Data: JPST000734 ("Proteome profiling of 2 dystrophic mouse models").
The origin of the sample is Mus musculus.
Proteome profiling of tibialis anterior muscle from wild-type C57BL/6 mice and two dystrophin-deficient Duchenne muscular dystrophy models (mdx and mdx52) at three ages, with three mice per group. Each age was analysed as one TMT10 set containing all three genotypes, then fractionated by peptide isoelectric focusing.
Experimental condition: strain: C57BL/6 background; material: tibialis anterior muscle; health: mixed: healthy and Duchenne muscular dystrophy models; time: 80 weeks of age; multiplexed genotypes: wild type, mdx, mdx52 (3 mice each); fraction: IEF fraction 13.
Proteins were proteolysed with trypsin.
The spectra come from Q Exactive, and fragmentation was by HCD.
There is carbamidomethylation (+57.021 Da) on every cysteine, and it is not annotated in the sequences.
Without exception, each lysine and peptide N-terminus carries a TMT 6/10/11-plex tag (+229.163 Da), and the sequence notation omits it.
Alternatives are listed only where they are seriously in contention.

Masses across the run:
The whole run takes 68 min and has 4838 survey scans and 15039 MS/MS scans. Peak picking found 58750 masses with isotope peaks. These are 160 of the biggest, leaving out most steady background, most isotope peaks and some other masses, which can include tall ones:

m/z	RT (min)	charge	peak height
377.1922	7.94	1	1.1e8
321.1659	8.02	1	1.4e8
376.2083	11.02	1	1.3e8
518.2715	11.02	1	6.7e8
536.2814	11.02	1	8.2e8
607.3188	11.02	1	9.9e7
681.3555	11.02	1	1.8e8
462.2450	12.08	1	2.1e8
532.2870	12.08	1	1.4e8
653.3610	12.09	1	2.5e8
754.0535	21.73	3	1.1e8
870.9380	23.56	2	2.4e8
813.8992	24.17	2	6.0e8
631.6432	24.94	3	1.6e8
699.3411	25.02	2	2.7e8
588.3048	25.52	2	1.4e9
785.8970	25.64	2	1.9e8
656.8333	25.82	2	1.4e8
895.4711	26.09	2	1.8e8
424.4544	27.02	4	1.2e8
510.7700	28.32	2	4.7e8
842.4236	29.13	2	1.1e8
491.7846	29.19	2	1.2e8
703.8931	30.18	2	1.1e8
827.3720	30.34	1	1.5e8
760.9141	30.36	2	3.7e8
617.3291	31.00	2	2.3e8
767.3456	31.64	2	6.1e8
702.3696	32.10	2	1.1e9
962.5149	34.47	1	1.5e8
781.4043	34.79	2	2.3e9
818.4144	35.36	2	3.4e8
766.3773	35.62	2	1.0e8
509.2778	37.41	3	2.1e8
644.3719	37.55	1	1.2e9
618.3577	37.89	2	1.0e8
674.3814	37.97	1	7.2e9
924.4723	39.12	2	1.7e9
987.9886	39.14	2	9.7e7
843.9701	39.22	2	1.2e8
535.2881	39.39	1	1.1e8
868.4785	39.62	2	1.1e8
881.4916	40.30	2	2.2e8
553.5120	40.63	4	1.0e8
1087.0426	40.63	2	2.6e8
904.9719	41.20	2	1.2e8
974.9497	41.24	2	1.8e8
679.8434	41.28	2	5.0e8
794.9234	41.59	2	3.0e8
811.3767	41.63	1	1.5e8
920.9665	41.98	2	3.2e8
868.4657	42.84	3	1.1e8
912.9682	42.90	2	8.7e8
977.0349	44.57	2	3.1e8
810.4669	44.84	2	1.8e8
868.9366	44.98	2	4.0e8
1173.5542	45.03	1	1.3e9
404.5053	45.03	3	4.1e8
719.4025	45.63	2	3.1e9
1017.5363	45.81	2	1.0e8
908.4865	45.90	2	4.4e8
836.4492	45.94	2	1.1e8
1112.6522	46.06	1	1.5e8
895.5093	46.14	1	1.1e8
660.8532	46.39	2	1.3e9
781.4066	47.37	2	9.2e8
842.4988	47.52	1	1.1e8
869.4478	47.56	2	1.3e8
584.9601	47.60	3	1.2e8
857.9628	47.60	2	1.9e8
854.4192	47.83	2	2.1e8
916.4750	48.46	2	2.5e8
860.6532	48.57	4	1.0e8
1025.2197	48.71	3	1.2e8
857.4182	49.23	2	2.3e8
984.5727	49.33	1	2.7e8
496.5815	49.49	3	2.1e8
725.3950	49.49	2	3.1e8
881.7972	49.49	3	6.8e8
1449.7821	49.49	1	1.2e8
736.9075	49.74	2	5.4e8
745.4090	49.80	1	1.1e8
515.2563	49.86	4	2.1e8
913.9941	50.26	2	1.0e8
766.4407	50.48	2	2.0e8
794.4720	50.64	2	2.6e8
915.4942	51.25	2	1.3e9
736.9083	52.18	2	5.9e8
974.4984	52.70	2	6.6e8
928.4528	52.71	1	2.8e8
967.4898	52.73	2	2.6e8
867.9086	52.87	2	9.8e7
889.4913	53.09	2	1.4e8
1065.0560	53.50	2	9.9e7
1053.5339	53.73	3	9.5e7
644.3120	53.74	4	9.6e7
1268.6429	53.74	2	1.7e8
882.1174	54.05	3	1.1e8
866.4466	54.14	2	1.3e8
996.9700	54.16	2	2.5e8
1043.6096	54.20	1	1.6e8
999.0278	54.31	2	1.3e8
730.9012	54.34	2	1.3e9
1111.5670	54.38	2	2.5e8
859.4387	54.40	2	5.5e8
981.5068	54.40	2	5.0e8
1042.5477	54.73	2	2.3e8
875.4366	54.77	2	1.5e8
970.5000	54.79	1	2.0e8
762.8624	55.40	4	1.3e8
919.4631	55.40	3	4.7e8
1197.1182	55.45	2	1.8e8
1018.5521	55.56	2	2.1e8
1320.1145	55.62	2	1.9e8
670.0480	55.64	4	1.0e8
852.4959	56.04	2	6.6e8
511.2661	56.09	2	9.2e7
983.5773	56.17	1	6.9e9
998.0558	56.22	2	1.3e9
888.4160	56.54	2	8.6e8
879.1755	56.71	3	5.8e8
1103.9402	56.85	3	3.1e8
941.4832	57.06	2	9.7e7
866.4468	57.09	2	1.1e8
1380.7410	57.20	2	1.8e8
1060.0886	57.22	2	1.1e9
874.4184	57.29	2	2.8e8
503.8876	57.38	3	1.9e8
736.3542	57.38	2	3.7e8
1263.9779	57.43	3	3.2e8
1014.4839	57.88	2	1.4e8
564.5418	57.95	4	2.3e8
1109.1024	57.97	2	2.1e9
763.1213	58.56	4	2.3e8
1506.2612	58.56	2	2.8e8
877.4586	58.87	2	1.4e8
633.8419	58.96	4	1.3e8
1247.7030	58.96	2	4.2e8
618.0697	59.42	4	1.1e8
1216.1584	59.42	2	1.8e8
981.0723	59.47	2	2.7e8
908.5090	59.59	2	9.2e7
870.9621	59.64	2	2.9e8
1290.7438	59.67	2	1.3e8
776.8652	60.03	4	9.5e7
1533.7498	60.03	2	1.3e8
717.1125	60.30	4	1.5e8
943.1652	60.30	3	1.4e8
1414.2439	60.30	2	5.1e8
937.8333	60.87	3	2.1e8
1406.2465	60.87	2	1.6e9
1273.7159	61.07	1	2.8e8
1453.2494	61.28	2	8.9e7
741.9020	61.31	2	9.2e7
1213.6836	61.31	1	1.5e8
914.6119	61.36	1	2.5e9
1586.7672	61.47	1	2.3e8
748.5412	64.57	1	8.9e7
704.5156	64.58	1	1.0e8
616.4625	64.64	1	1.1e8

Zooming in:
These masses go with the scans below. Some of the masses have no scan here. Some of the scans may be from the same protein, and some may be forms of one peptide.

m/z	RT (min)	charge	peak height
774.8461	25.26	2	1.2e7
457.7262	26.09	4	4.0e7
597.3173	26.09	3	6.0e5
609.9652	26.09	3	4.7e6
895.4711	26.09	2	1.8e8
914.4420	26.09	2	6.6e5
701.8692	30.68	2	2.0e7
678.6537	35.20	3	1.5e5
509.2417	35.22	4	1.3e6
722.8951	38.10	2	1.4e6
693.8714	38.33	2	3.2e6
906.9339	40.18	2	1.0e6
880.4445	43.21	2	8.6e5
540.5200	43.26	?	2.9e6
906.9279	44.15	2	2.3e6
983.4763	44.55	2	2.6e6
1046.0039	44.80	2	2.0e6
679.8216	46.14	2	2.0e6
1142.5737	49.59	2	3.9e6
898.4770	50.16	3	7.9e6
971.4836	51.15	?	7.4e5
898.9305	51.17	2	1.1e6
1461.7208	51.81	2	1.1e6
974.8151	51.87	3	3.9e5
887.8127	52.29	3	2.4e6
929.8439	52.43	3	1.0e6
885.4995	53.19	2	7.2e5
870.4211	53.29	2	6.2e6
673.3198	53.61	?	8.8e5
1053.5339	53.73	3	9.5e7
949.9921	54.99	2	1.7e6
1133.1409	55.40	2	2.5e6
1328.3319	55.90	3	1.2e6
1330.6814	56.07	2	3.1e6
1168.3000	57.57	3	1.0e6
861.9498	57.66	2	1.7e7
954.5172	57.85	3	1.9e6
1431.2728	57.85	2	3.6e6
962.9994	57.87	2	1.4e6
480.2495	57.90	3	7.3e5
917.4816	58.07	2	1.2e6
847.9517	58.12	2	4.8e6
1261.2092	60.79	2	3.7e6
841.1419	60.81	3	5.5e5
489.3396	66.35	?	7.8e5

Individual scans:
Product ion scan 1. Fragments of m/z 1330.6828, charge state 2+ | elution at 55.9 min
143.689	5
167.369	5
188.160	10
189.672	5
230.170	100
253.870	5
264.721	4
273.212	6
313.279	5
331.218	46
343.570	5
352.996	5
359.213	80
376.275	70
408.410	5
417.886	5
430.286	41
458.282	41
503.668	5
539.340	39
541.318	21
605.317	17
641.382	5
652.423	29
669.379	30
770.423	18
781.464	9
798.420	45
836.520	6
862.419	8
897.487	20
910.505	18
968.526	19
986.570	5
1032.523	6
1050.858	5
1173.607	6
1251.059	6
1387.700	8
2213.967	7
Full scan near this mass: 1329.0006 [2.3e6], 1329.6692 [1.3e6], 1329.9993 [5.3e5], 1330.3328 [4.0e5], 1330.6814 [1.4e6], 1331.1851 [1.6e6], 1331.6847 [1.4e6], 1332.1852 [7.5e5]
Annotated peaks: 376.275 y1 | 539.340 y2 | 652.423 y3 | 781.464 y4 | 910.505 y5 | 1387.700 y9 | 359.213 b1 | 458.282 b2 | 605.317 b3 | 862.419 b5 | 1032.523 b7 | 541.318 b3-CH4SO | 669.379 b4-CH4SO | 798.420 b5-CH4SO | 897.487 b6-CH4SO | 968.526 b7-CH4SO | 331.218 a1 | 430.286 a2 | 230.170 intact tag
Top hit: EVM[Oxidation]QEVAQLSQFDEELYK
Reliability: 99%
Runners-up: nothing close

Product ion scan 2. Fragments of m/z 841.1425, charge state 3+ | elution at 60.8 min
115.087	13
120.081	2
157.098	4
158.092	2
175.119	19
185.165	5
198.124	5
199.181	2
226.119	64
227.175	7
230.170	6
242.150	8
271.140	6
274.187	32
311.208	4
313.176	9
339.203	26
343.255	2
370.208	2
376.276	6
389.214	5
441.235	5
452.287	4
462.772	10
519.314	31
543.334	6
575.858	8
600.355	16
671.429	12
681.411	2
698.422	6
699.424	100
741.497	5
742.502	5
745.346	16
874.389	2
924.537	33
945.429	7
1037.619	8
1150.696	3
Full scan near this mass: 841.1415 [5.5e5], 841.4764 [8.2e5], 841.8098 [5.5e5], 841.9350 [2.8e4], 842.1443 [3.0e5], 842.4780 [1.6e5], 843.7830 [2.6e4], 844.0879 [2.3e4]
Annotated peaks: 175.119 y1 | 274.187 y2 | 389.214 y3 | 745.346 y7 | 874.389 y8 | 945.429 y9 | 343.255 b1 | 543.334 b3 | 600.355 b4 | 699.424 b5 | 924.537 b7 | 1037.619 b8 | 1150.696 b9 | 158.092 y1-NH3 | 681.411 b5-H2O | 671.429 a5 | 157.098 int. GV | 198.124 int. PQ-CO | 199.181 int. LL-CO | 226.119 int. PQ | 227.175 int. LL | 242.150 int. QL | 339.203 int. PQL | 452.287 int. PQLL | 230.170 intact tag
Top hit: IAEGVPQLLIVLTAEPSGDDVR
Reliability: 99%
Runners-up: nothing close

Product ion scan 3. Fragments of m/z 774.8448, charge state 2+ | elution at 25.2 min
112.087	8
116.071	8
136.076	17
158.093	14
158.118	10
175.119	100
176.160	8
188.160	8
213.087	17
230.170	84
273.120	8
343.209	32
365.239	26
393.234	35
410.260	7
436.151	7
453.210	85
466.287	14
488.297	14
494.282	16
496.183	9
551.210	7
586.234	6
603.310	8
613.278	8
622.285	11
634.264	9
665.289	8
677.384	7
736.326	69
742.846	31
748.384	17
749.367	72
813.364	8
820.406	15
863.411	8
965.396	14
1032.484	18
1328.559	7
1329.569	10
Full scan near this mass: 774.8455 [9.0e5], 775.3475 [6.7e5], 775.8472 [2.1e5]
Annotated peaks: 175.119 y1 | 453.210 y3 | 665.289 y5 | 736.326 y6 | 393.234 b1 | 494.282 b2 | 813.364 b5 | 158.093 y1-NH3 | 273.120 y2-NH3 | 551.210 y4-NH3 | 749.367 b5-CH4SO | 820.406 b6-CH4SO | 1032.484 b8-CH4SO | 365.239 a1 | 466.287 a2 | 742.846 p-CH4SO++ | 213.087 int. PD | 112.087 imm(R-NH3) | 136.076 imm(Y) | 230.170 intact tag
Top hit: YTM[Oxidation]GDAPDYDR
Reliability: 99%
Runners-up: nothing close

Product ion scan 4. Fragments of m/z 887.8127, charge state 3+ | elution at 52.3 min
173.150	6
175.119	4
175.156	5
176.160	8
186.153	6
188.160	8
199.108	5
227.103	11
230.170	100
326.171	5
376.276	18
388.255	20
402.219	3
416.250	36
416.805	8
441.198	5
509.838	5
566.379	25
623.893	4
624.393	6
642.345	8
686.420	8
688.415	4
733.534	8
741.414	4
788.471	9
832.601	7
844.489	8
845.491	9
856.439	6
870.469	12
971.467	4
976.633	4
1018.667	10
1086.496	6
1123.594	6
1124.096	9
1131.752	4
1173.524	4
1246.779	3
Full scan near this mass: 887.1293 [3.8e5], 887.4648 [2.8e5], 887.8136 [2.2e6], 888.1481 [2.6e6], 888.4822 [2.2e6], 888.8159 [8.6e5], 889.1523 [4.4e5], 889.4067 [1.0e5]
Annotated peaks: 376.276 y1 | 733.534 y2 | 832.601 y3 | 416.805 y3++ | 1018.667 y5 | 509.838 y5++ | 1131.752 y6 | 566.379 y6++ | 1246.779 y7 | 623.893 y7++ | 688.415 y8++ | 788.471 y10++ | 1123.594 y16++ | 416.250 b1 | 642.345 b3 | 741.414 b4 | 856.439 b5 | 971.467 b6 | 1086.496 b7 | 1173.524 b8 | 388.255 a1 | 199.108 int. PE-CO | 227.103 int. PE | 326.171 int. PEV | 441.198 int. PEVD | 230.170 intact tag | 624.393 y7++ isotope | 1124.096 y16++ isotope
Top hit: WPEVDDDSIEDLGEVKK
Reliability: 99%
Runners-up: nothing close

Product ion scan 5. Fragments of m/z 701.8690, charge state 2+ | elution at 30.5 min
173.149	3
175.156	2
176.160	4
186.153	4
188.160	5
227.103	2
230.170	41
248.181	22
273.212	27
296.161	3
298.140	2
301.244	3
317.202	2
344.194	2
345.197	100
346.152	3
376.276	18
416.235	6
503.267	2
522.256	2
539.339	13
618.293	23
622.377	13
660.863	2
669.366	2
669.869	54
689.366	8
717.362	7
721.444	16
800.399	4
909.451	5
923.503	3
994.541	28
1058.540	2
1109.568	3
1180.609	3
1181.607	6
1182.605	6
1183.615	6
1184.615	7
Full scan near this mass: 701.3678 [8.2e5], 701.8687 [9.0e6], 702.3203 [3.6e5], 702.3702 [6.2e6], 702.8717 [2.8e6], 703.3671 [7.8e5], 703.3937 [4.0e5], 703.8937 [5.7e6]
Annotated peaks: 376.276 y1 | 539.339 y2 | 1058.540 y7 | 345.197 b1 | 416.235 b2 | 503.267 b3 | 618.293 b4 | 717.362 b5 | 622.377 y3-CH4SO | 721.444 y4-CH4SO | 923.503 y6-CH4SO | 994.541 y7-CH4SO | 800.399 b6-CH4SO | 317.202 a1 | 689.366 a5 | 669.869 p-CH4SO++ | 230.170 intact tag
Top hit: N[Deamidated]ASDVM[Oxidation]YK
Reliability: 99%
Runners-up: nothing close

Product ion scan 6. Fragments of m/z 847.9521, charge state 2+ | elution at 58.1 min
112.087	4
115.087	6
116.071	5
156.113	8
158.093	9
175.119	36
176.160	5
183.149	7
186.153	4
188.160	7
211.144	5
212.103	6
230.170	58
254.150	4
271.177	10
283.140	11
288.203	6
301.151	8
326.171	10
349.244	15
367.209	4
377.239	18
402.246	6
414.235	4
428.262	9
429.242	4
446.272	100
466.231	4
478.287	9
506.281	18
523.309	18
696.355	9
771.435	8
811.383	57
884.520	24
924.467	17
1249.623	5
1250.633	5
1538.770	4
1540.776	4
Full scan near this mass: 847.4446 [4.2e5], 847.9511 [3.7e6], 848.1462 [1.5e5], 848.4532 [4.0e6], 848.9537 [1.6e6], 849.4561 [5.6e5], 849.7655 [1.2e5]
Annotated peaks: 175.119 y1 | 288.203 y2 | 446.272 y4 | 771.435 y7 | 884.520 y8 | 377.239 b1 | 506.281 b2 | 696.355 b3 | 811.383 b4 | 924.467 b5 | 1249.623 b8 | 158.093 y1-NH3 | 271.177 y2-NH3 | 428.262 y4-H2O | 429.242 y4-NH3 | 349.244 a1 | 478.287 a2 | 183.149 int. LP-CO | 211.144 int. LP | 326.171 int. DLP | 112.087 imm(R-NH3) | 230.170 intact tag | 1250.633 b8 isotope
Top hit: FEW[Trp->Kynurenin]DLPLDGTLR
Reliability: 90%
Runners-up: nothing close

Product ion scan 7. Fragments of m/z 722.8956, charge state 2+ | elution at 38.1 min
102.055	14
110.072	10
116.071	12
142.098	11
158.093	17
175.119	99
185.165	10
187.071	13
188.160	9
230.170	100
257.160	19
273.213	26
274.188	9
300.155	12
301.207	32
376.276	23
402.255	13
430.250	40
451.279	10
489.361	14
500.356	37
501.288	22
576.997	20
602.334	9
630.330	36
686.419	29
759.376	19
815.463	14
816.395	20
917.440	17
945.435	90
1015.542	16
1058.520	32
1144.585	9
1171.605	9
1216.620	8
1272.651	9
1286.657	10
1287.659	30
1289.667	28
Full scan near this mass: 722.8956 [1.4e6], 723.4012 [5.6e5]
Annotated peaks: 175.119 y1 | 274.188 y2 | 500.356 y4 | 686.419 y6 | 815.463 y7 | 1015.542 y9 | 1144.585 y10 | 301.207 b1 | 430.250 b2 | 501.288 b3 | 630.330 b4 | 759.376 b5 | 816.395 b6 | 945.435 b7 | 1058.520 b8 | 1171.605 b9 | 158.093 y1-NH3 | 257.160 y2-NH3 | 273.213 a1 | 402.255 a2 | 602.334 a4 | 917.440 a7 | 187.071 int. EG | 300.155 int. GEL | 102.055 imm(E) | 230.170 intact tag
Top hit: AEAEEGELLVR
Reliability: 99%
Runners-up: nothing close

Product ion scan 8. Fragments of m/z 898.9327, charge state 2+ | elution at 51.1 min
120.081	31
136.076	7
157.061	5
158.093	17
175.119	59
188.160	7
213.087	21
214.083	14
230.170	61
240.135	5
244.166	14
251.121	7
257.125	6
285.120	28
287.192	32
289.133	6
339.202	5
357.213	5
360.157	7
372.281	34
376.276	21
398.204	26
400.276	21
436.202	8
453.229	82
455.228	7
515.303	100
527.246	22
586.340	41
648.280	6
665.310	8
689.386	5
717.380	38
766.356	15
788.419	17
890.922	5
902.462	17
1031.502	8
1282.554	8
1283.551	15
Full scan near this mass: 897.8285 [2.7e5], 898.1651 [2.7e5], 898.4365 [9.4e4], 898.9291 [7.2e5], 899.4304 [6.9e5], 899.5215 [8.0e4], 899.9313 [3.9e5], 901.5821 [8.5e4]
Annotated peaks: 175.119 y1 | 453.229 y3 | 665.310 y5 | 766.356 y6 | 1282.554 y11 | 287.192 b1 | 400.276 b2 | 515.303 b3 | 586.340 b4 | 717.380 b5 | 788.419 b6 | 902.462 b7 | 1031.502 b8 | 158.093 y1-NH3 | 289.133 y2-NH3 | 436.202 y3-NH3 | 648.280 y5-NH3 | 372.281 a2 | 689.386 a5 | 213.087 int. PD | 360.157 int. PDF | 120.081 imm(F) | 230.170 intact tag
Top hit: GLN[Deamidated]AMANETPDFMR
Reliability: 99%
Runners-up: nothing close

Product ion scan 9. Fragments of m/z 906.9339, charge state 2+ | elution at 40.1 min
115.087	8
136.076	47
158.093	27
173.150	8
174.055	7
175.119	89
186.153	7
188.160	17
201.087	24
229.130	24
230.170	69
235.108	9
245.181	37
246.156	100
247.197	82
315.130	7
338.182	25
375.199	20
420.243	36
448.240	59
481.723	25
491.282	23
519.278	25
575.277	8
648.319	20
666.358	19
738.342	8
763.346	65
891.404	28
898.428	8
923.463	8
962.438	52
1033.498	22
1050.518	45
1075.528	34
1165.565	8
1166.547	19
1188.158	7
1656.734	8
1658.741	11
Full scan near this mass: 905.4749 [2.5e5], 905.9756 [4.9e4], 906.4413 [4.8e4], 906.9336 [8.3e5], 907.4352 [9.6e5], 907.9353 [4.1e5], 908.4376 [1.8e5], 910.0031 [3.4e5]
Annotated peaks: 175.119 y1 | 246.156 y2 | 375.199 y3 | 575.277 y5 | 738.342 y6 | 1050.518 y9 | 448.240 b1 | 519.278 b2 | 648.319 b3 | 763.346 b4 | 891.404 b5 | 962.438 b6 | 1075.528 b7 | 158.093 y1-NH3 | 229.130 y2-NH3 | 1033.498 y9-NH3 | 420.243 a1 | 491.282 a2 | 898.428 p-NH3++ | 201.087 int. AE | 235.108 int. YA | 315.130 int. DQA | 136.076 imm(Y) | 230.170 intact tag
Top hit: W[Dioxidation]AEDQALYAEEAR
Reliability: 90%
Runners-up: nothing close

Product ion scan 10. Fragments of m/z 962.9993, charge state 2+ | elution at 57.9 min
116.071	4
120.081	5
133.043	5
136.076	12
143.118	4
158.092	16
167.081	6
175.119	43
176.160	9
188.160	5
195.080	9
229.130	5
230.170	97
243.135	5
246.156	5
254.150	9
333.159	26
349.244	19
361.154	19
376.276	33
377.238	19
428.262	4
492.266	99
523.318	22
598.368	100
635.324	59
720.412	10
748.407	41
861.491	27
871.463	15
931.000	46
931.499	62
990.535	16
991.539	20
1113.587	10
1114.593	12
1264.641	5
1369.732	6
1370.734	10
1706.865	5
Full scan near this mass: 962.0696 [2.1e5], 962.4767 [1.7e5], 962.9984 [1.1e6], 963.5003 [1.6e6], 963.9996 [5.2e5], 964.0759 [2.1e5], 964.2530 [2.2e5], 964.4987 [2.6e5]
Annotated peaks: 175.119 y1 | 246.156 y2 | 377.238 b1 | 492.266 b2 | 635.324 b3 | 748.407 b4 | 861.491 b5 | 990.535 b6 | 158.092 y1-NH3 | 229.130 y2-NH3 | 428.262 y4-CH4SO | 598.368 y6-CH4SO | 871.463 y9-CH4SO | 1113.587 y11-CH4SO | 1369.732 y13-CH4SO | 349.244 a1 | 720.412 a4 | 931.000 p-CH4SO++ | 120.081 imm(F) | 230.170 intact tag | 931.499 p-CH4SO++ isotope | 1114.593 y11-CH4SO isotope
Top hit: FDE[Methyl]ILEASDGIM[Oxidation]VAR
Reliability: 70%
Runners-up: FD[Methyl]EILEASDGIM[Oxidation]VAR, probability 15%; none of these, probability 15%
Positional isomers that this scan does not fully resolve.

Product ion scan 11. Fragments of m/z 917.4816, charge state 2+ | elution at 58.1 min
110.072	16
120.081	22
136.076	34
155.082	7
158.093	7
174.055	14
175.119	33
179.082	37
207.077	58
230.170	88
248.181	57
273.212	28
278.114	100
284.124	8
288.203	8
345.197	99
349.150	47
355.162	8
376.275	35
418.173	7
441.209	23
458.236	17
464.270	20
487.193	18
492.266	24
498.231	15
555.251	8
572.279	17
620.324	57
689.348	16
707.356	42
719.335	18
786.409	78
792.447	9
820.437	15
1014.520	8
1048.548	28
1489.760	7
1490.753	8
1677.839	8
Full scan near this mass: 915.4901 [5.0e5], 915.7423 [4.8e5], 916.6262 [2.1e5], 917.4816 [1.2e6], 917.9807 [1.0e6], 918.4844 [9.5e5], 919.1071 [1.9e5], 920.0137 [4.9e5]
Annotated peaks: 175.119 y1 | 458.236 y4 | 572.279 y6 | 786.409 y8 | 1014.520 y10 | 1489.760 y14 | 345.197 b1 | 492.266 b2 | 620.324 b3 | 707.356 b4 | 820.437 b5 | 1048.548 b7 | 158.093 y1-NH3 | 441.209 y4-NH3 | 498.231 y5-NH3 | 555.251 y6-NH3 | 689.348 b4-H2O | 464.270 a2 | 792.447 a5 | 155.082 int. GP | 284.124 int. PGE | 120.081 imm(F) | 230.170 intact tag | 1490.753 y14 isotope
Top hit: DFQSILDTLGGPGER
Reliability: 99%
Runners-up: nothing close

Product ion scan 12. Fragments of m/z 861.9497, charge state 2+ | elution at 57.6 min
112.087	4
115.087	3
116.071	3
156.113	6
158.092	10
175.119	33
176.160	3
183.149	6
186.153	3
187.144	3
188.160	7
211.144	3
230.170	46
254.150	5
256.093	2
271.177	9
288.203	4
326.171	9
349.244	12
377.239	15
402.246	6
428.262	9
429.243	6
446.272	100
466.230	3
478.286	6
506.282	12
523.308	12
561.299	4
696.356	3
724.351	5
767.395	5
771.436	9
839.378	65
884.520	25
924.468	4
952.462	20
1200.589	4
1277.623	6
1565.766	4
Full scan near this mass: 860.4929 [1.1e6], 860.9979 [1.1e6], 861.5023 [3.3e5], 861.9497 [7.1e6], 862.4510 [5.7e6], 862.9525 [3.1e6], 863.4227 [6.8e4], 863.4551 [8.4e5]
Relative to scan 6, this peptide measures about 28.00 Da heavier. Recurring here: scan 6's b1, b2, y1, y2, y4, y7 and y8. Moved by the same mass: that scan's b3 to 724.351, b4 to 839.378, b5 to 952.462, b8 to 1277.623.
Annotated peaks: 175.119 y1 | 288.203 y2 | 446.272 y4 | 561.299 y5 | 771.436 y7 | 884.520 y8 | 377.239 b1 | 506.282 b2 | 724.351 b3 | 839.378 b4 | 952.462 b5 | 1277.623 b8 | 158.092 y1-NH3 | 271.177 y2-NH3 | 428.262 y4-H2O | 429.243 y4-NH3 | 1200.589 y10-NH3 | 349.244 a1 | 478.286 a2 | 696.356 a3 | 924.468 a5 | 183.149 int. LP-CO | 211.144 int. LP | 326.171 int. DLP | 112.087 imm(R-NH3) | 230.170 intact tag
Top hit: FEW[Dioxidation]DLPLDGTLR
Reliability: 90%
Runners-up: nothing close

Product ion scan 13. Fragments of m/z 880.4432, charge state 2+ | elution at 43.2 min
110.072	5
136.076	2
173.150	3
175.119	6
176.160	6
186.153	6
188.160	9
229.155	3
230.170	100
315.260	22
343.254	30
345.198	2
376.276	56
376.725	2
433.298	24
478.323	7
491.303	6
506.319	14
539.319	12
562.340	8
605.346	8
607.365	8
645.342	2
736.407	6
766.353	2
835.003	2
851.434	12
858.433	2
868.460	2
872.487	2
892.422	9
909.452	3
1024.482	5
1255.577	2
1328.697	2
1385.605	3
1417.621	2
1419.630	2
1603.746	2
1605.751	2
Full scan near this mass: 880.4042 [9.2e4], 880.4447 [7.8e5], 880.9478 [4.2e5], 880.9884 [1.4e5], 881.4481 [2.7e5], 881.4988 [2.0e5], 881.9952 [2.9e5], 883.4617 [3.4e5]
Annotated peaks: 376.276 y1 | 491.303 y2 | 562.340 y3 | 909.452 y5 | 1024.482 y6 | 1417.621 y9 | 343.254 b1 | 506.319 b2 | 607.365 b3 | 736.407 b4 | 851.434 b5 | 892.422 y5-NH3 | 315.260 a1 | 478.323 a2 | 136.076 imm(Y) | 230.170 intact tag
Top hit: LYTEDW[Dioxidation]EADK
Reliability: 90%
Runners-up: nothing close

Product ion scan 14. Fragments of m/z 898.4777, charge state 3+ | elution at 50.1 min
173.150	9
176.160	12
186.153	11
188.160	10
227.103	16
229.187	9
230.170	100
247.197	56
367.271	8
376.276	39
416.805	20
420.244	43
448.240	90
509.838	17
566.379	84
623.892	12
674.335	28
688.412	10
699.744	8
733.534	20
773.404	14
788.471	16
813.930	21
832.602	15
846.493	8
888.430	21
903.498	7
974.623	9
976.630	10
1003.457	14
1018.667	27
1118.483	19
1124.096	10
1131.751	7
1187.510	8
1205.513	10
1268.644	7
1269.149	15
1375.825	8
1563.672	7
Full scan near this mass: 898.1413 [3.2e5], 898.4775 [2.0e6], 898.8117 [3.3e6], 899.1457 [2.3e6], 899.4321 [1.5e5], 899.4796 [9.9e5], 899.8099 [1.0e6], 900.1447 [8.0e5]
Compared with scan 4, the neutral mass is about 32.00 Da heavier. Shared peaks include that scan's y3++, y5, y5++, y6, y6++, y7++, y8++ and y10++. Moved by the same mass: that scan's b1 to 448.240, b3 to 674.335, b4 to 773.404, b5 to 888.430, b6 to 1003.457.
Annotated peaks: 376.276 y1 | 733.534 y2 | 367.271 y2++ | 832.602 y3 | 416.805 y3++ | 1018.667 y5 | 509.838 y5++ | 1131.751 y6 | 566.379 y6++ | 623.892 y7++ | 1375.825 y8 | 688.412 y8++ | 788.471 y10++ | 903.498 y12++ | 448.240 b1 | 674.335 b3 | 773.404 b4 | 888.430 b5 | 1003.457 b6 | 1118.483 b7 | 1205.513 b8 | 1187.510 b8-H2O | 420.244 a1 | 227.103 int. PE | 230.170 intact tag
Top hit: W[Dioxidation]PEVDDDSIEDLGEVKK
Reliability: 90%
Runners-up: nothing close

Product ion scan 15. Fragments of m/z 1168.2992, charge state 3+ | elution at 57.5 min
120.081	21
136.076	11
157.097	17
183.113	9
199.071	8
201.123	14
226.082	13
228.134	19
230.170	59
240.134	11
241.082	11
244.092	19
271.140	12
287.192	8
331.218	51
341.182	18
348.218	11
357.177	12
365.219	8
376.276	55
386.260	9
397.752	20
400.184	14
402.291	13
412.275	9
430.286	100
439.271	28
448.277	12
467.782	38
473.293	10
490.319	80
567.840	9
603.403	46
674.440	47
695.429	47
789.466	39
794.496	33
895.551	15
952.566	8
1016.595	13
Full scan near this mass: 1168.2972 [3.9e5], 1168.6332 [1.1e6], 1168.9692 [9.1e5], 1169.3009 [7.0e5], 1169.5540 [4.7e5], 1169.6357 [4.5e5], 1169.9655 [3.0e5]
Annotated peaks: 376.276 y1 | 490.319 y2 | 603.403 y3 | 674.440 y4 | 789.466 y5 | 1016.595 y7 | 331.218 b1 | 430.286 b2 | 695.429 b5 | 794.496 b6 | 895.551 b7 | 952.566 b8 | 473.293 y2-NH3 | 412.275 b2-H2O | 402.291 a2 | 157.097 int. GV | 183.113 int. VT-H2O | 201.123 int. VT | 228.134 int. IN | 365.219 int. VPPA | 120.081 imm(F) | 230.170 intact tag
Top hit: TVPPAVTGVTFLSGGQSEEEASINLN[Deamidated]AINK
Reliability: 90%
Runners-up: nothing close

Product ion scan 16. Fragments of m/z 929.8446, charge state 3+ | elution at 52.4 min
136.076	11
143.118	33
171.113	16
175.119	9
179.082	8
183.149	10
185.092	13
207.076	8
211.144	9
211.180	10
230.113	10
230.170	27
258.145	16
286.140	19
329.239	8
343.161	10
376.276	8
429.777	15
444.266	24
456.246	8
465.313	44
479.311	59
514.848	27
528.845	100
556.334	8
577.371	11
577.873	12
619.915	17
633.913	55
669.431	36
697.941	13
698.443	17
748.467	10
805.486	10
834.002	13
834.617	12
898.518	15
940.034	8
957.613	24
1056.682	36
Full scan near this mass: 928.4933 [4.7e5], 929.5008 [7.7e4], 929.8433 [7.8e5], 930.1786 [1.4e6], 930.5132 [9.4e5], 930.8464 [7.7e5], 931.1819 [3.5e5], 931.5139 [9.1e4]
Annotated peaks: no ion series assigned
Top hit: not identified

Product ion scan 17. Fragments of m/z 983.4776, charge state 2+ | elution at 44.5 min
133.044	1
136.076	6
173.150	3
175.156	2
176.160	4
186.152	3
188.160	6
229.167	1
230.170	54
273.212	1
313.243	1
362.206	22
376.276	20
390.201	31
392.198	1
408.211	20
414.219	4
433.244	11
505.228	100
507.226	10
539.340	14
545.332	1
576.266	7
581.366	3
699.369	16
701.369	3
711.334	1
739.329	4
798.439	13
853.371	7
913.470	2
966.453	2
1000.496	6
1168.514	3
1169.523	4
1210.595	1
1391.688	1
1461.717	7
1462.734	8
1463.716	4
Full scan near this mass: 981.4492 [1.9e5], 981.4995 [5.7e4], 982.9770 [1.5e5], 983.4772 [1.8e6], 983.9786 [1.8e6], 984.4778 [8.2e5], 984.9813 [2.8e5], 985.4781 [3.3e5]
Annotated peaks: 376.276 y1 | 539.340 y2 | 699.369 y3 | 798.439 y4 | 913.470 y5 | 1000.496 y6 | 1461.717 y10 | 390.201 b1 | 505.228 b2 | 576.266 b3 | 739.329 b4 | 853.371 b5 | 966.453 b6 | 1168.514 b8 | 1210.595 y8-NH3 | 362.206 a1 | 711.334 a4 | 133.044 imm(C(cam)) | 136.076 imm(Y) | 230.170 intact tag | 1169.523 b8 isotope
Top hit: CN[Deamidated]AYNISDVCYK
Reliability: 99%
Runners-up: nothing close

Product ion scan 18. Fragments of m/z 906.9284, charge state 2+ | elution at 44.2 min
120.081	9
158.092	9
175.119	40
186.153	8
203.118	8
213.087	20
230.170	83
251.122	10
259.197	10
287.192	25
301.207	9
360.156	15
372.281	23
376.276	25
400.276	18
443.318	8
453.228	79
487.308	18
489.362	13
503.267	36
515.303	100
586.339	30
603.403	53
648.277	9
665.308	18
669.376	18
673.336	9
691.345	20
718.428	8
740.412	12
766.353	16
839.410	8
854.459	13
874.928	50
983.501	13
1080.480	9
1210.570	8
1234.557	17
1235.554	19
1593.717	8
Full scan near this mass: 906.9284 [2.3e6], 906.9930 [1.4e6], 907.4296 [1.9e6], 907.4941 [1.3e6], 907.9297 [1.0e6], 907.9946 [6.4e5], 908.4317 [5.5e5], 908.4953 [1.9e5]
Relative to scan 8, the neutral mass is about 15.99 Da heavier. The peaks in common include that scan's b1, b2, b3, b4, y1, y3, y5 and y6.
Annotated peaks: 175.119 y1 | 453.228 y3 | 665.308 y5 | 766.353 y6 | 1080.480 y9 | 287.192 b1 | 400.276 b2 | 515.303 b3 | 586.339 b4 | 158.092 y1-NH3 | 648.277 y5-NH3 | 1234.557 y11-CH4SO | 669.376 b5-CH4SO | 740.412 b6-CH4SO | 854.459 b7-CH4SO | 983.501 b8-CH4SO | 259.197 a1 | 372.281 a2 | 487.308 a3 | 874.928 p-CH4SO++ | 213.087 int. PD | 360.156 int. PDF | 120.081 imm(F) | 230.170 intact tag | 1235.554 y11-CH4SO isotope
Top hit: GLN[Deamidated]AM[Oxidation]ANETPDFMR
Reliability: 99%
Runners-up: nothing close

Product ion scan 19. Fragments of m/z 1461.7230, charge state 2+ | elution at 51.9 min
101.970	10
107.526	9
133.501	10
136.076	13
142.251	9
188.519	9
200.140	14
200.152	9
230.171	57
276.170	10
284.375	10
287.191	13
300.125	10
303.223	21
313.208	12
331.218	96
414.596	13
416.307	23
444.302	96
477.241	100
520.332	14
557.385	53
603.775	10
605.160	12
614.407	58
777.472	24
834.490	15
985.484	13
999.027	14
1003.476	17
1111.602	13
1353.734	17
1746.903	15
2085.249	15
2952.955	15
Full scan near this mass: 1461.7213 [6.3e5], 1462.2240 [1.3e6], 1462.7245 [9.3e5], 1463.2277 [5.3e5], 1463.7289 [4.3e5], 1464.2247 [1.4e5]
Annotated peaks: 477.241 y4 | 1003.476 y9 | 331.218 b1 | 444.302 b2 | 557.385 b3 | 614.407 b4 | 777.472 b5 | 834.490 b6 | 1111.602 b8 | 1353.734 b10 | 303.223 a1 | 416.307 a2 | 136.076 imm(Y) | 230.171 intact tag
Top hit: TLLGYGYNIEPPDQEPSQVDSQSR
Reliability: 90%
Runners-up: nothing close

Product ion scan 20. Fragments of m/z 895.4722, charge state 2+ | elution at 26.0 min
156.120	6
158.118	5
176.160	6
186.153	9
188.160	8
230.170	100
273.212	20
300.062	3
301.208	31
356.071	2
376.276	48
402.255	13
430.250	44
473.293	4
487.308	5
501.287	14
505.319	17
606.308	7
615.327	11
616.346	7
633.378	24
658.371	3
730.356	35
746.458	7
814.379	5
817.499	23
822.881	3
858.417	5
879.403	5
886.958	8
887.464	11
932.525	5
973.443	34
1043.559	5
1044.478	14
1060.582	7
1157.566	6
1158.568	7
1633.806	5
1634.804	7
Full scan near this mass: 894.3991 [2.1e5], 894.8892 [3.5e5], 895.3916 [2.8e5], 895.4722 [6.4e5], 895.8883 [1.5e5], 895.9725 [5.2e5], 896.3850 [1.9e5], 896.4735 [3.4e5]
Annotated peaks: 376.276 y1 | 505.319 y2 | 633.378 y3 | 746.458 y4 | 817.499 y5 | 932.525 y6 | 1060.582 y7 | 301.208 b1 | 430.250 b2 | 501.287 b3 | 615.327 b4 | 730.356 b5 | 858.417 b6 | 973.443 b7 | 1044.478 b8 | 1157.566 b9 | 487.308 y2-H2O | 616.346 y3-NH3 | 1043.559 y7-NH3 | 273.212 a1 | 402.255 a2 | 473.293 a3 | 886.958 p-NH3++ | 230.170 intact tag | 887.464 p-NH3++ isotope | 1158.568 b9 isotope
Top hit: AEANDQDAIQEK
Reliability: 99%
Runners-up: nothing close

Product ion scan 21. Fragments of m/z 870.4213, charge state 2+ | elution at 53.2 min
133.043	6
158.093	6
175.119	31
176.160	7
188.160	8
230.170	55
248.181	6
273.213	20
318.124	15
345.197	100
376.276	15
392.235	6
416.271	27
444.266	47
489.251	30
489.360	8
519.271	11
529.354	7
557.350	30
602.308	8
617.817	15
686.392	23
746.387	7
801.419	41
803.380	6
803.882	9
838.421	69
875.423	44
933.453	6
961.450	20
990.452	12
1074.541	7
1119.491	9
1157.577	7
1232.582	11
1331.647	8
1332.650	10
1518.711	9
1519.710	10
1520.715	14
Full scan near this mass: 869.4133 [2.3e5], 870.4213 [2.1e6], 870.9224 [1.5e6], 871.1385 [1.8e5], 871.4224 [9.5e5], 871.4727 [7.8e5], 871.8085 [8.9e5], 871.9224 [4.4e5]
Annotated peaks: 175.119 y1 | 519.271 y4 | 345.197 b1 | 444.266 b2 | 557.350 b3 | 686.392 b4 | 801.419 b5 | 961.450 b6 | 1074.541 b7 | 158.093 y1-NH3 | 318.124 y2-NH3 | 602.308 y5-CH4SO | 875.423 y7-CH4SO | 990.452 y8-CH4SO | 1119.491 y9-CH4SO | 1232.582 y10-CH4SO | 1331.647 y11-CH4SO | 1157.577 b8-CH4SO | 416.271 a2 | 529.354 a3 | 933.453 a6 | 838.421 p-CH4SO++ | 133.043 imm(C(cam)) | 230.170 intact tag | 1332.650 y11-CH4SO isotope
Top hit: DVIEDCLM[Oxidation]ALCR
Reliability: 99%
Runners-up: nothing close

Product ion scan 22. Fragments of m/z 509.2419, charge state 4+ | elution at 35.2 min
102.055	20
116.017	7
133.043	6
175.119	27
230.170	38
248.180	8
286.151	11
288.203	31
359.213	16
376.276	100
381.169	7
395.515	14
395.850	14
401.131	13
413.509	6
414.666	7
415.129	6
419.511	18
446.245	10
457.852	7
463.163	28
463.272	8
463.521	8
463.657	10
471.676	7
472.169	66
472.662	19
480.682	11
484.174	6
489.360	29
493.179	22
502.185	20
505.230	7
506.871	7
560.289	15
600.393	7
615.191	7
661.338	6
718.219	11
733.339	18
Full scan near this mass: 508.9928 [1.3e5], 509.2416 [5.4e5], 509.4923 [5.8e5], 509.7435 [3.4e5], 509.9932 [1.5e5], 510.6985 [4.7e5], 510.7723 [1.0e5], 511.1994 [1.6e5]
Annotated peaks: 376.276 y1 | 489.360 y2 | 359.213 b1 | 446.245 b2 | 560.289 b3 | 661.338 b4 | 600.393 y3-H2O | 102.055 imm(E) | 133.043 imm(C(cam)) | 230.170 intact tag
Top hit: ESNTELAEDCEIK with a calcium ion in place of two protons (+37.947 Da); the site is not settled
Reliability: 90%
Runners-up: nothing close

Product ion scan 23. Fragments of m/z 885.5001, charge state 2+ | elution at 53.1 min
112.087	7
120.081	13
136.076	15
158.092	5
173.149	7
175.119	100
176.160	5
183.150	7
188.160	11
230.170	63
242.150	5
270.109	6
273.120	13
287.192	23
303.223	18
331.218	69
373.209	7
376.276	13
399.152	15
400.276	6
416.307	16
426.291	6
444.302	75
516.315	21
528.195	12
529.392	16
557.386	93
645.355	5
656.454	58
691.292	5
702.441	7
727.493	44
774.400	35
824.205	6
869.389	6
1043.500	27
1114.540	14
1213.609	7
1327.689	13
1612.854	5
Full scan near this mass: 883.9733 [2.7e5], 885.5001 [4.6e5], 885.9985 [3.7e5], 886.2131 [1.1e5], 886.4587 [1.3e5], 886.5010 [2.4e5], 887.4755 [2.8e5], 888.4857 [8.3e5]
Annotated peaks: 175.119 y1 | 516.315 y4 | 645.355 y5 | 774.400 y6 | 1043.500 y9 | 1114.540 y10 | 1213.609 y11 | 331.218 b1 | 444.302 b2 | 557.386 b3 | 656.454 b4 | 727.493 b5 | 158.092 y1-NH3 | 273.120 y2-NH3 | 426.291 b2-H2O | 303.223 a1 | 416.307 a2 | 529.392 a3 | 270.109 int. PGD | 399.152 int. PGDE | 528.195 int. PGDEE | 112.087 imm(R-NH3) | 230.170 intact tag
Top hit: TLLVAPGDEELLDR
Reliability: 99%
Runners-up: nothing close

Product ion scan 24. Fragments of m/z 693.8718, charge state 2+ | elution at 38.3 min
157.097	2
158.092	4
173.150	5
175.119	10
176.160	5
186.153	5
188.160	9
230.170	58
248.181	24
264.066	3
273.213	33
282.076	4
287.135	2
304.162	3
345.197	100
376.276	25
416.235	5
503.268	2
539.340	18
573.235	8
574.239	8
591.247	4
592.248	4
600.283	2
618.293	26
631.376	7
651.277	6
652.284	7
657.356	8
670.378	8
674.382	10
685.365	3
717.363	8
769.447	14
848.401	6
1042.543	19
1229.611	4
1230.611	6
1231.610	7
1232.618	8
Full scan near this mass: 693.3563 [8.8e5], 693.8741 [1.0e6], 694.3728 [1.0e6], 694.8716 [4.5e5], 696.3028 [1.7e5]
Relative to scan 5, this peptide measures about 15.99 Da lighter. Recurring here: that scan's b1, b2, b3, b4, b5, y1 and y2. Moved by the same mass: scan 5's y7 to 1042.543.
Annotated peaks: 376.276 y1 | 539.340 y2 | 670.378 y3 | 769.447 y4 | 1042.543 y7 | 345.197 b1 | 416.235 b2 | 503.268 b3 | 618.293 b4 | 717.363 b5 | 848.401 b6 | 600.283 b4-H2O | 230.170 intact tag
Top hit: N[Deamidated]ASDVMYK
Reliability: 99%
Runners-up: nothing close

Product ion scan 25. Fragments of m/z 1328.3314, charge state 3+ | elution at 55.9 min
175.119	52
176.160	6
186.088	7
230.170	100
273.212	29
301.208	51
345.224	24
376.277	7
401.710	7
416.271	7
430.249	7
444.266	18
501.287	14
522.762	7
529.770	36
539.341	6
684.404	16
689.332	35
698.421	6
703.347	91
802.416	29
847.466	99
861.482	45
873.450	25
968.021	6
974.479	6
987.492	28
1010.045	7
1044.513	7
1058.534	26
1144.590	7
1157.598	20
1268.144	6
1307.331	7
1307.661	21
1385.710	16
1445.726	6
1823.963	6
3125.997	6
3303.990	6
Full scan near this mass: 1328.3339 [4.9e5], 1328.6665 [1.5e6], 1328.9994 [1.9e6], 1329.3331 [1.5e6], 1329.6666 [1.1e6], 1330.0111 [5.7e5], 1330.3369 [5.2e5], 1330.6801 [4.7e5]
Annotated peaks: 175.119 y1 | 345.224 y3 | 684.404 y6 | 847.466 y7 | 968.021 y16++ | 301.208 b1 | 444.266 b2 | 501.287 b3 | 703.347 b5 | 802.416 b6 | 873.450 b7 | 987.492 b8 | 1058.534 b9 | 1157.598 b10 | 1385.710 b12 | 273.212 a1 | 416.271 a2 | 186.088 int. AN | 230.170 intact tag
Top hit: AE[Methyl]GSDVANAVLDGADCIM[Oxidation]LSGETAKGDYPLEAVR
Reliability: 40%
Runners-up: none of these, probability 60%

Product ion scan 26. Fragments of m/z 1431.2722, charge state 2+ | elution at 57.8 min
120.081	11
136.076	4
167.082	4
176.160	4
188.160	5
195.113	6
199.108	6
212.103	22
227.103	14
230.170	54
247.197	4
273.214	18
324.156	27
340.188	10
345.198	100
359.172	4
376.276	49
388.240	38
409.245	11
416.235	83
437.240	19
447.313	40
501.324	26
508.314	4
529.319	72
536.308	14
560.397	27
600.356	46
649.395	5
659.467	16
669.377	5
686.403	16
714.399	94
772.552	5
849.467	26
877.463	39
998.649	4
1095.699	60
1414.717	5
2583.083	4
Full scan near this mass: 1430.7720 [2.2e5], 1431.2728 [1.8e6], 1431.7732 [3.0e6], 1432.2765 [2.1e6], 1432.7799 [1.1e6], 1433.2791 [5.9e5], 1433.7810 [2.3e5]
Annotated peaks: 376.276 y1 | 447.313 y2 | 560.397 y3 | 659.467 y4 | 772.552 y5 | 998.649 y7 | 1095.699 y8 | 345.198 b1 | 416.235 b2 | 529.319 b3 | 600.356 b4 | 714.399 b5 | 877.463 b6 | 388.240 a2 | 501.324 a3 | 686.403 a5 | 849.467 a6 | 195.113 int. PP | 199.108 int. PE-CO | 212.103 int. PN | 227.103 int. PE | 324.156 int. PPE | 340.188 int. PEI | 359.172 int. PNF | 437.240 int. PPEI | 536.308 int. PPEIV | 649.395 int. PPEIVL | 120.081 imm(F) | 136.076 imm(Y) | 230.170 intact tag
Top hit: DALANYPNFTSVEDPPEIVLAK
Reliability: 99%
Runners-up: nothing close

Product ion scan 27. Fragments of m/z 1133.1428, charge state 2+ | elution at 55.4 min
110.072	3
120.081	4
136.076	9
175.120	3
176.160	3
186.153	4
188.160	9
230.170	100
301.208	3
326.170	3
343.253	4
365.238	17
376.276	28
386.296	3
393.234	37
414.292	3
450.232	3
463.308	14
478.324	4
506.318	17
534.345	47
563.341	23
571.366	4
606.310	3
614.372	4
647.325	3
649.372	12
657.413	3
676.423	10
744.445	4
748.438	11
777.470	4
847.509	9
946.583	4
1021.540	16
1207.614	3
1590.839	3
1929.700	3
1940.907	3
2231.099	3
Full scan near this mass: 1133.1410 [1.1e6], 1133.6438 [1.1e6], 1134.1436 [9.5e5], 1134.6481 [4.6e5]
Annotated peaks: 376.276 y1 | 463.308 y2 | 534.345 y3 | 649.372 y4 | 748.438 y5 | 847.509 y6 | 946.583 y7 | 393.234 b1 | 506.318 b2 | 563.341 b3 | 676.423 b4 | 777.470 b5 | 1021.540 b7 | 365.238 a1 | 478.324 a2 | 136.076 imm(Y) | 230.170 intact tag
Top hit: YLGLTEDQGLVVVDASK
Reliability: 99%
Runners-up: nothing close

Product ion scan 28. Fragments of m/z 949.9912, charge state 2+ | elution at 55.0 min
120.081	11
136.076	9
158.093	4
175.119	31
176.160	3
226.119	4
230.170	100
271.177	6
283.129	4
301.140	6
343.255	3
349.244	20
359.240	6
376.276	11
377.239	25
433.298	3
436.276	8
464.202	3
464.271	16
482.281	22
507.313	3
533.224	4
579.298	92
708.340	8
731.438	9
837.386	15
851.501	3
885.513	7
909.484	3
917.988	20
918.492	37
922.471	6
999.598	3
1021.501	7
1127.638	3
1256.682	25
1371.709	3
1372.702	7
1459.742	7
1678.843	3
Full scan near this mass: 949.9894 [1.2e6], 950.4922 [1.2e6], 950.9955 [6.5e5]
Annotated peaks: 175.119 y1 | 359.240 y3 | 731.438 y7 | 377.239 b1 | 464.271 b2 | 579.298 b3 | 708.340 b4 | 837.386 b5 | 1021.501 b7 | 158.093 y1-NH3 | 271.177 y2-NH3 | 885.513 y9-CH4SO | 1127.638 y11-CH4SO | 1256.682 y12-CH4SO | 1371.709 y13-CH4SO | 349.244 a1 | 436.276 a2 | 917.988 p-CH4SO++ | 120.081 imm(F) | 230.170 intact tag | 918.492 p-CH4SO++ isotope
Top hit: FSN[Deamidated]EEIAM[Oxidation]ATVTALR
Reliability: 99%
Runners-up: nothing close

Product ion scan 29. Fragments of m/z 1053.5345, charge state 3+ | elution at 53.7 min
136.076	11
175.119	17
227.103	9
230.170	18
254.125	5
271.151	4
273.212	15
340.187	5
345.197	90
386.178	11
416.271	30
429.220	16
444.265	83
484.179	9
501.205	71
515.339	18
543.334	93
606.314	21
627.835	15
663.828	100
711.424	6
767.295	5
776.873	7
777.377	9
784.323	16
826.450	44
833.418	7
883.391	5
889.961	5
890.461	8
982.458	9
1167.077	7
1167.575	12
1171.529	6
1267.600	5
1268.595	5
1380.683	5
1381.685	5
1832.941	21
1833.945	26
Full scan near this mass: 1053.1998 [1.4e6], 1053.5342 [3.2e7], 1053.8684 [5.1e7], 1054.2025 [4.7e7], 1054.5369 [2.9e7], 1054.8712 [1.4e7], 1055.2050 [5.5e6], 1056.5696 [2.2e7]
Annotated peaks: 175.119 y1 | 1267.600 y10 | 1380.683 y11 | 1832.941 y15 | 1167.077 y19++ | 345.197 b1 | 444.265 b2 | 543.334 b3 | 711.424 b5 | 826.450 b6 | 606.314 b9++ | 663.828 b10++ | 776.873 b12++ | 833.418 b13++ | 889.961 b14++ | 416.271 a2 | 515.339 a3 | 227.103 int. PE | 271.151 int. NR | 340.187 int. PEI | 386.178 int. DNR | 501.205 int. DNRD | 136.076 imm(Y) | 230.170 intact tag | 777.377 b12++ isotope | 890.461 b14++ isotope | 1167.575 y19++ isotope | 1268.595 y10 isotope | 1381.685 y11 isotope | 1833.945 y15 isotope
Top hit: DVVPADNRDDPEIILNTTTYYYSVR
Reliability: 99%
Runners-up: nothing close

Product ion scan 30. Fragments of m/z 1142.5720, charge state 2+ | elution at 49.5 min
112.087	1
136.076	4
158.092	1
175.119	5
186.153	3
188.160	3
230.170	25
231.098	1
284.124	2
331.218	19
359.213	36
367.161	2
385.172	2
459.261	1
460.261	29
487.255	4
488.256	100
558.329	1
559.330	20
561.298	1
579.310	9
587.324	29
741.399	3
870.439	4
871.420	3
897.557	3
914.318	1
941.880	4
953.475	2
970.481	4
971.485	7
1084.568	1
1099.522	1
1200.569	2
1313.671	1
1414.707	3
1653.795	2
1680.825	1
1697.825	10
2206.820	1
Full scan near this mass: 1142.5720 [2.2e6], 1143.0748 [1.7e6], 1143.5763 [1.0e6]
Annotated peaks: 175.119 y1 | 579.310 y5 | 871.420 y7 | 970.481 y8 | 1099.522 y9 | 1200.569 y10 | 1313.671 y11 | 1414.707 y12 | 1697.825 y15 | 359.213 b1 | 488.256 b2 | 587.324 b3 | 741.399 b5 | 870.439 b6 | 971.485 b7 | 1084.568 b8 | 158.092 y1-NH3 | 561.298 y5-H2O | 953.475 b7-H2O | 331.218 a1 | 460.261 a2 | 559.330 a3 | 231.098 int. ET | 284.124 int. PGE | 385.172 int. PGET | 112.087 imm(R-NH3) | 136.076 imm(Y) | 230.170 intact tag
Top hit: EEVPGETITEVYETTTTR
Reliability: 99%
Runners-up: nothing close

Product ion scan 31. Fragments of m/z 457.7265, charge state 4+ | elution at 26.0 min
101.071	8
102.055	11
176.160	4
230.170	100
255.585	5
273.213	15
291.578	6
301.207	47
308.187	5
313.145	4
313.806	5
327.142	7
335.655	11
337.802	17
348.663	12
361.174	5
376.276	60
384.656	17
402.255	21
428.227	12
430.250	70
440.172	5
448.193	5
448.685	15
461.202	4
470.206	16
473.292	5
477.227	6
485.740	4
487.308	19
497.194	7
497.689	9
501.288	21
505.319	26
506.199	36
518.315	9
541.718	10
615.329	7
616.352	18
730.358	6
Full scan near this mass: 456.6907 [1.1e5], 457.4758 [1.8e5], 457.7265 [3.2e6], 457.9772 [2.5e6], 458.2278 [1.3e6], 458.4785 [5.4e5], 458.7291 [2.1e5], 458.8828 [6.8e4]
Relative to scan 20, this peptide measures about 37.95 Da heavier. Shared peaks include scan 20's b1, b2, b3, b4, b5, y1 and y2.
Annotated peaks: 376.276 y1 | 505.319 y2 | 485.740 y6++ | 301.207 b1 | 430.250 b2 | 501.288 b3 | 615.329 b4 | 730.358 b5 | 487.308 y2-H2O | 616.352 y3-NH3 | 308.187 y3-H2O++ | 477.227 y6-NH3++ | 273.213 a1 | 402.255 a2 | 473.292 a3 | 101.071 imm(Q) | 102.055 imm(E) | 230.170 intact tag
Top hit: AEANDQDAIQEK with a calcium ion in place of two protons (+37.947 Da); the site is not settled
Reliability: 90%
Runners-up: nothing close

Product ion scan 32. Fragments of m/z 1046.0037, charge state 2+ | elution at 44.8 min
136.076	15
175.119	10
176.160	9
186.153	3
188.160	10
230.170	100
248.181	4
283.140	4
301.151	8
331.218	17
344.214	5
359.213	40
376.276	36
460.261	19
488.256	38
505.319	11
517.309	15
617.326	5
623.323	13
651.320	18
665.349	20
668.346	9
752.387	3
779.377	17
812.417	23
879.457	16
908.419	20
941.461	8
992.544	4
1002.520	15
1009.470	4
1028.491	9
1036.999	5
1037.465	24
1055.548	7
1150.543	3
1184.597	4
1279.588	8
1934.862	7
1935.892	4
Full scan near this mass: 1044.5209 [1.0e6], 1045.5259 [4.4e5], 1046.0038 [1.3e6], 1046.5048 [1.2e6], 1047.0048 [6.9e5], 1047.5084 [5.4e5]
Annotated peaks: 376.276 y1 | 505.319 y2 | 665.349 y3 | 812.417 y4 | 941.461 y5 | 359.213 b1 | 488.256 b2 | 651.320 b3 | 779.377 b4 | 908.419 b5 | 1037.465 b6 | 1150.543 b7 | 1279.588 b8 | 331.218 a1 | 460.261 a2 | 623.323 a3 | 1009.470 a6 | 1036.999 p-H2O++ | 136.076 imm(Y) | 230.170 intact tag
Top hit: EEYQEELEFCEK
Reliability: 99%
Runners-up: nothing close

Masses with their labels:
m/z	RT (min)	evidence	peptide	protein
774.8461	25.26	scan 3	YTM[Oxidation]GDAPDYDR	Gstm2 (or a close relative)
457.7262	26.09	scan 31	AEANDQDAIQEK and a calcium ion in place of two protons (+37.947 Da), position not fixed by the fragments	Myot
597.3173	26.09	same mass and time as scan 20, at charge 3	AEANDQDAIQEK	Myot
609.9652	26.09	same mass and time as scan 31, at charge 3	AEANDQDAIQEK with a calcium ion in place of two protons (+37.947 Da) (unlocalised)	Myot
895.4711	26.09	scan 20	AEANDQDAIQEK	Myot
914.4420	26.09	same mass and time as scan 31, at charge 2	AEANDQDAIQEK and a calcium ion in place of two protons (+37.947 Da), position not fixed by the fragments	Myot
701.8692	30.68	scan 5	N[Deamidated]ASDVM[Oxidation]YK	Neb
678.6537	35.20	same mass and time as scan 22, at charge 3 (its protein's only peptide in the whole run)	ESNTELAEDCEIK and a calcium ion in place of two protons (+37.947 Da), position not fixed by the fragments	Kng1 (rests on one peptide)
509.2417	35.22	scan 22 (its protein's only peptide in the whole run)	ESNTELAEDCEIK, carrying a calcium ion in place of two protons (+37.947 Da) at an undetermined site	Kng1 (rests on one peptide)
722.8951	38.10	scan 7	AEAEEGELLVR	Ryr1
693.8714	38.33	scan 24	N[Deamidated]ASDVMYK	Neb
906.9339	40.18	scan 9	W[Dioxidation]AEDQALYAEEAR	Synm
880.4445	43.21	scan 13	LYTEDW[Dioxidation]EADK	Neb
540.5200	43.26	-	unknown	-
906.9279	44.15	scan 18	GLN[Deamidated]AM[Oxidation]ANETPDFMR	Neb
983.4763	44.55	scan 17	CN[Deamidated]AYNISDVCYK	Neb
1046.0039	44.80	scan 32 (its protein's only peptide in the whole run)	EEYQEELEFCEK	Hspbp1 (rests on one peptide)
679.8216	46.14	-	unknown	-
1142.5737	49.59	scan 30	EEVPGETITEVYETTTTR	Neb
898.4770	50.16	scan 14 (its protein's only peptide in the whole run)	W[Dioxidation]PEVDDDSIEDLGEVKK	Denr (rests on one peptide)
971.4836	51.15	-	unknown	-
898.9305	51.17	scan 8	GLN[Deamidated]AMANETPDFMR	Neb
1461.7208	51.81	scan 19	TLLGYGYNIEPPDQEPSQVDSQSR	Ryr1
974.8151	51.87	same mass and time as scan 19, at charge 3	TLLGYGYNIEPPDQEPSQVDSQSR	Ryr1
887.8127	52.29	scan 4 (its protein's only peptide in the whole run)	WPEVDDDSIEDLGEVKK	Denr (rests on one peptide)
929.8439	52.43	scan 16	unknown	-
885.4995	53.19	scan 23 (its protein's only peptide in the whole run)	TLLVAPGDEELLDR	Rpap1 (rests on one peptide)
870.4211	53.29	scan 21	DVIEDCLM[Oxidation]ALCR	Ryr1
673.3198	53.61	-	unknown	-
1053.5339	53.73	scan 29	DVVPADNRDDPEIILNTTTYYYSVR	Ryr1
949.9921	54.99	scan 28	FSN[Deamidated]EEIAM[Oxidation]ATVTALR	Aldoa
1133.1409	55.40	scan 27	YLGLTEDQGLVVVDASK	Ryr1
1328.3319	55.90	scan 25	AE[Methyl]GSDVANAVLDGADCIM[Oxidation]LSGETAKGDYPLEAVR (only a guess)	Pkm, if the peptide is right
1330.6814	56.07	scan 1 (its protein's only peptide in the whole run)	EVM[Oxidation]QEVAQLSQFDEELYK	Sars1 (rests on one peptide)
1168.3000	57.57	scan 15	TVPPAVTGVTFLSGGQSEEEASINLN[Deamidated]AINK	Aldoa
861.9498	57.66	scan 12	FEW[Dioxidation]DLPLDGTLR	Esyt1
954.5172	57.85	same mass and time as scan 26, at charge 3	DALANYPNFTSVEDPPEIVLAK	Neb
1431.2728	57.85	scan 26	DALANYPNFTSVEDPPEIVLAK	Neb
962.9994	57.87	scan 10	FDE[Methyl]ILEASDGIM[Oxidation]VAR (site uncertain)	Pkm
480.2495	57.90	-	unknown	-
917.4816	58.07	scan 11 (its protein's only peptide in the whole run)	DFQSILDTLGGPGER	UPF0415 protein C7orf25 homolog (Q91WD4) (rests on one peptide)
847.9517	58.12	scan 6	FEW[Trp->Kynurenin]DLPLDGTLR	Esyt1
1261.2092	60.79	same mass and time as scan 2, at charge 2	IAEGVPQLLIVLTAEPSGDDVR	Col6a3
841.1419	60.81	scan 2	IAEGVPQLLIVLTAEPSGDDVR	Col6a3
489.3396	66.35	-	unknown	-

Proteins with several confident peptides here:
- Scans 5, 8, 13, 17, 18, 24, 26 and 30: 6 peptides of Nebulin (Neb, A0A571BF58). These scans cover residues 21-38, 201-210, 586-593, 1281-1292, 5116-5137 and 6782-6795 of its 7523 residues.
- Scans 7, 19, 21, 27 and 29: 5 peptides of Ryanodine receptor 1 (Ryr1, E9PZQ0). These scans cover residues 291-307, 1046-1069, 1415-1439, 2602-2613 and 3386-3396 of its 5035 residues.
- Scans 15 and 28: 2 peptides of Fructose-bisphosphate aldolase A (Aldoa, P05064). These scans cover residues 244-258 and 260-289 of its 364 residues.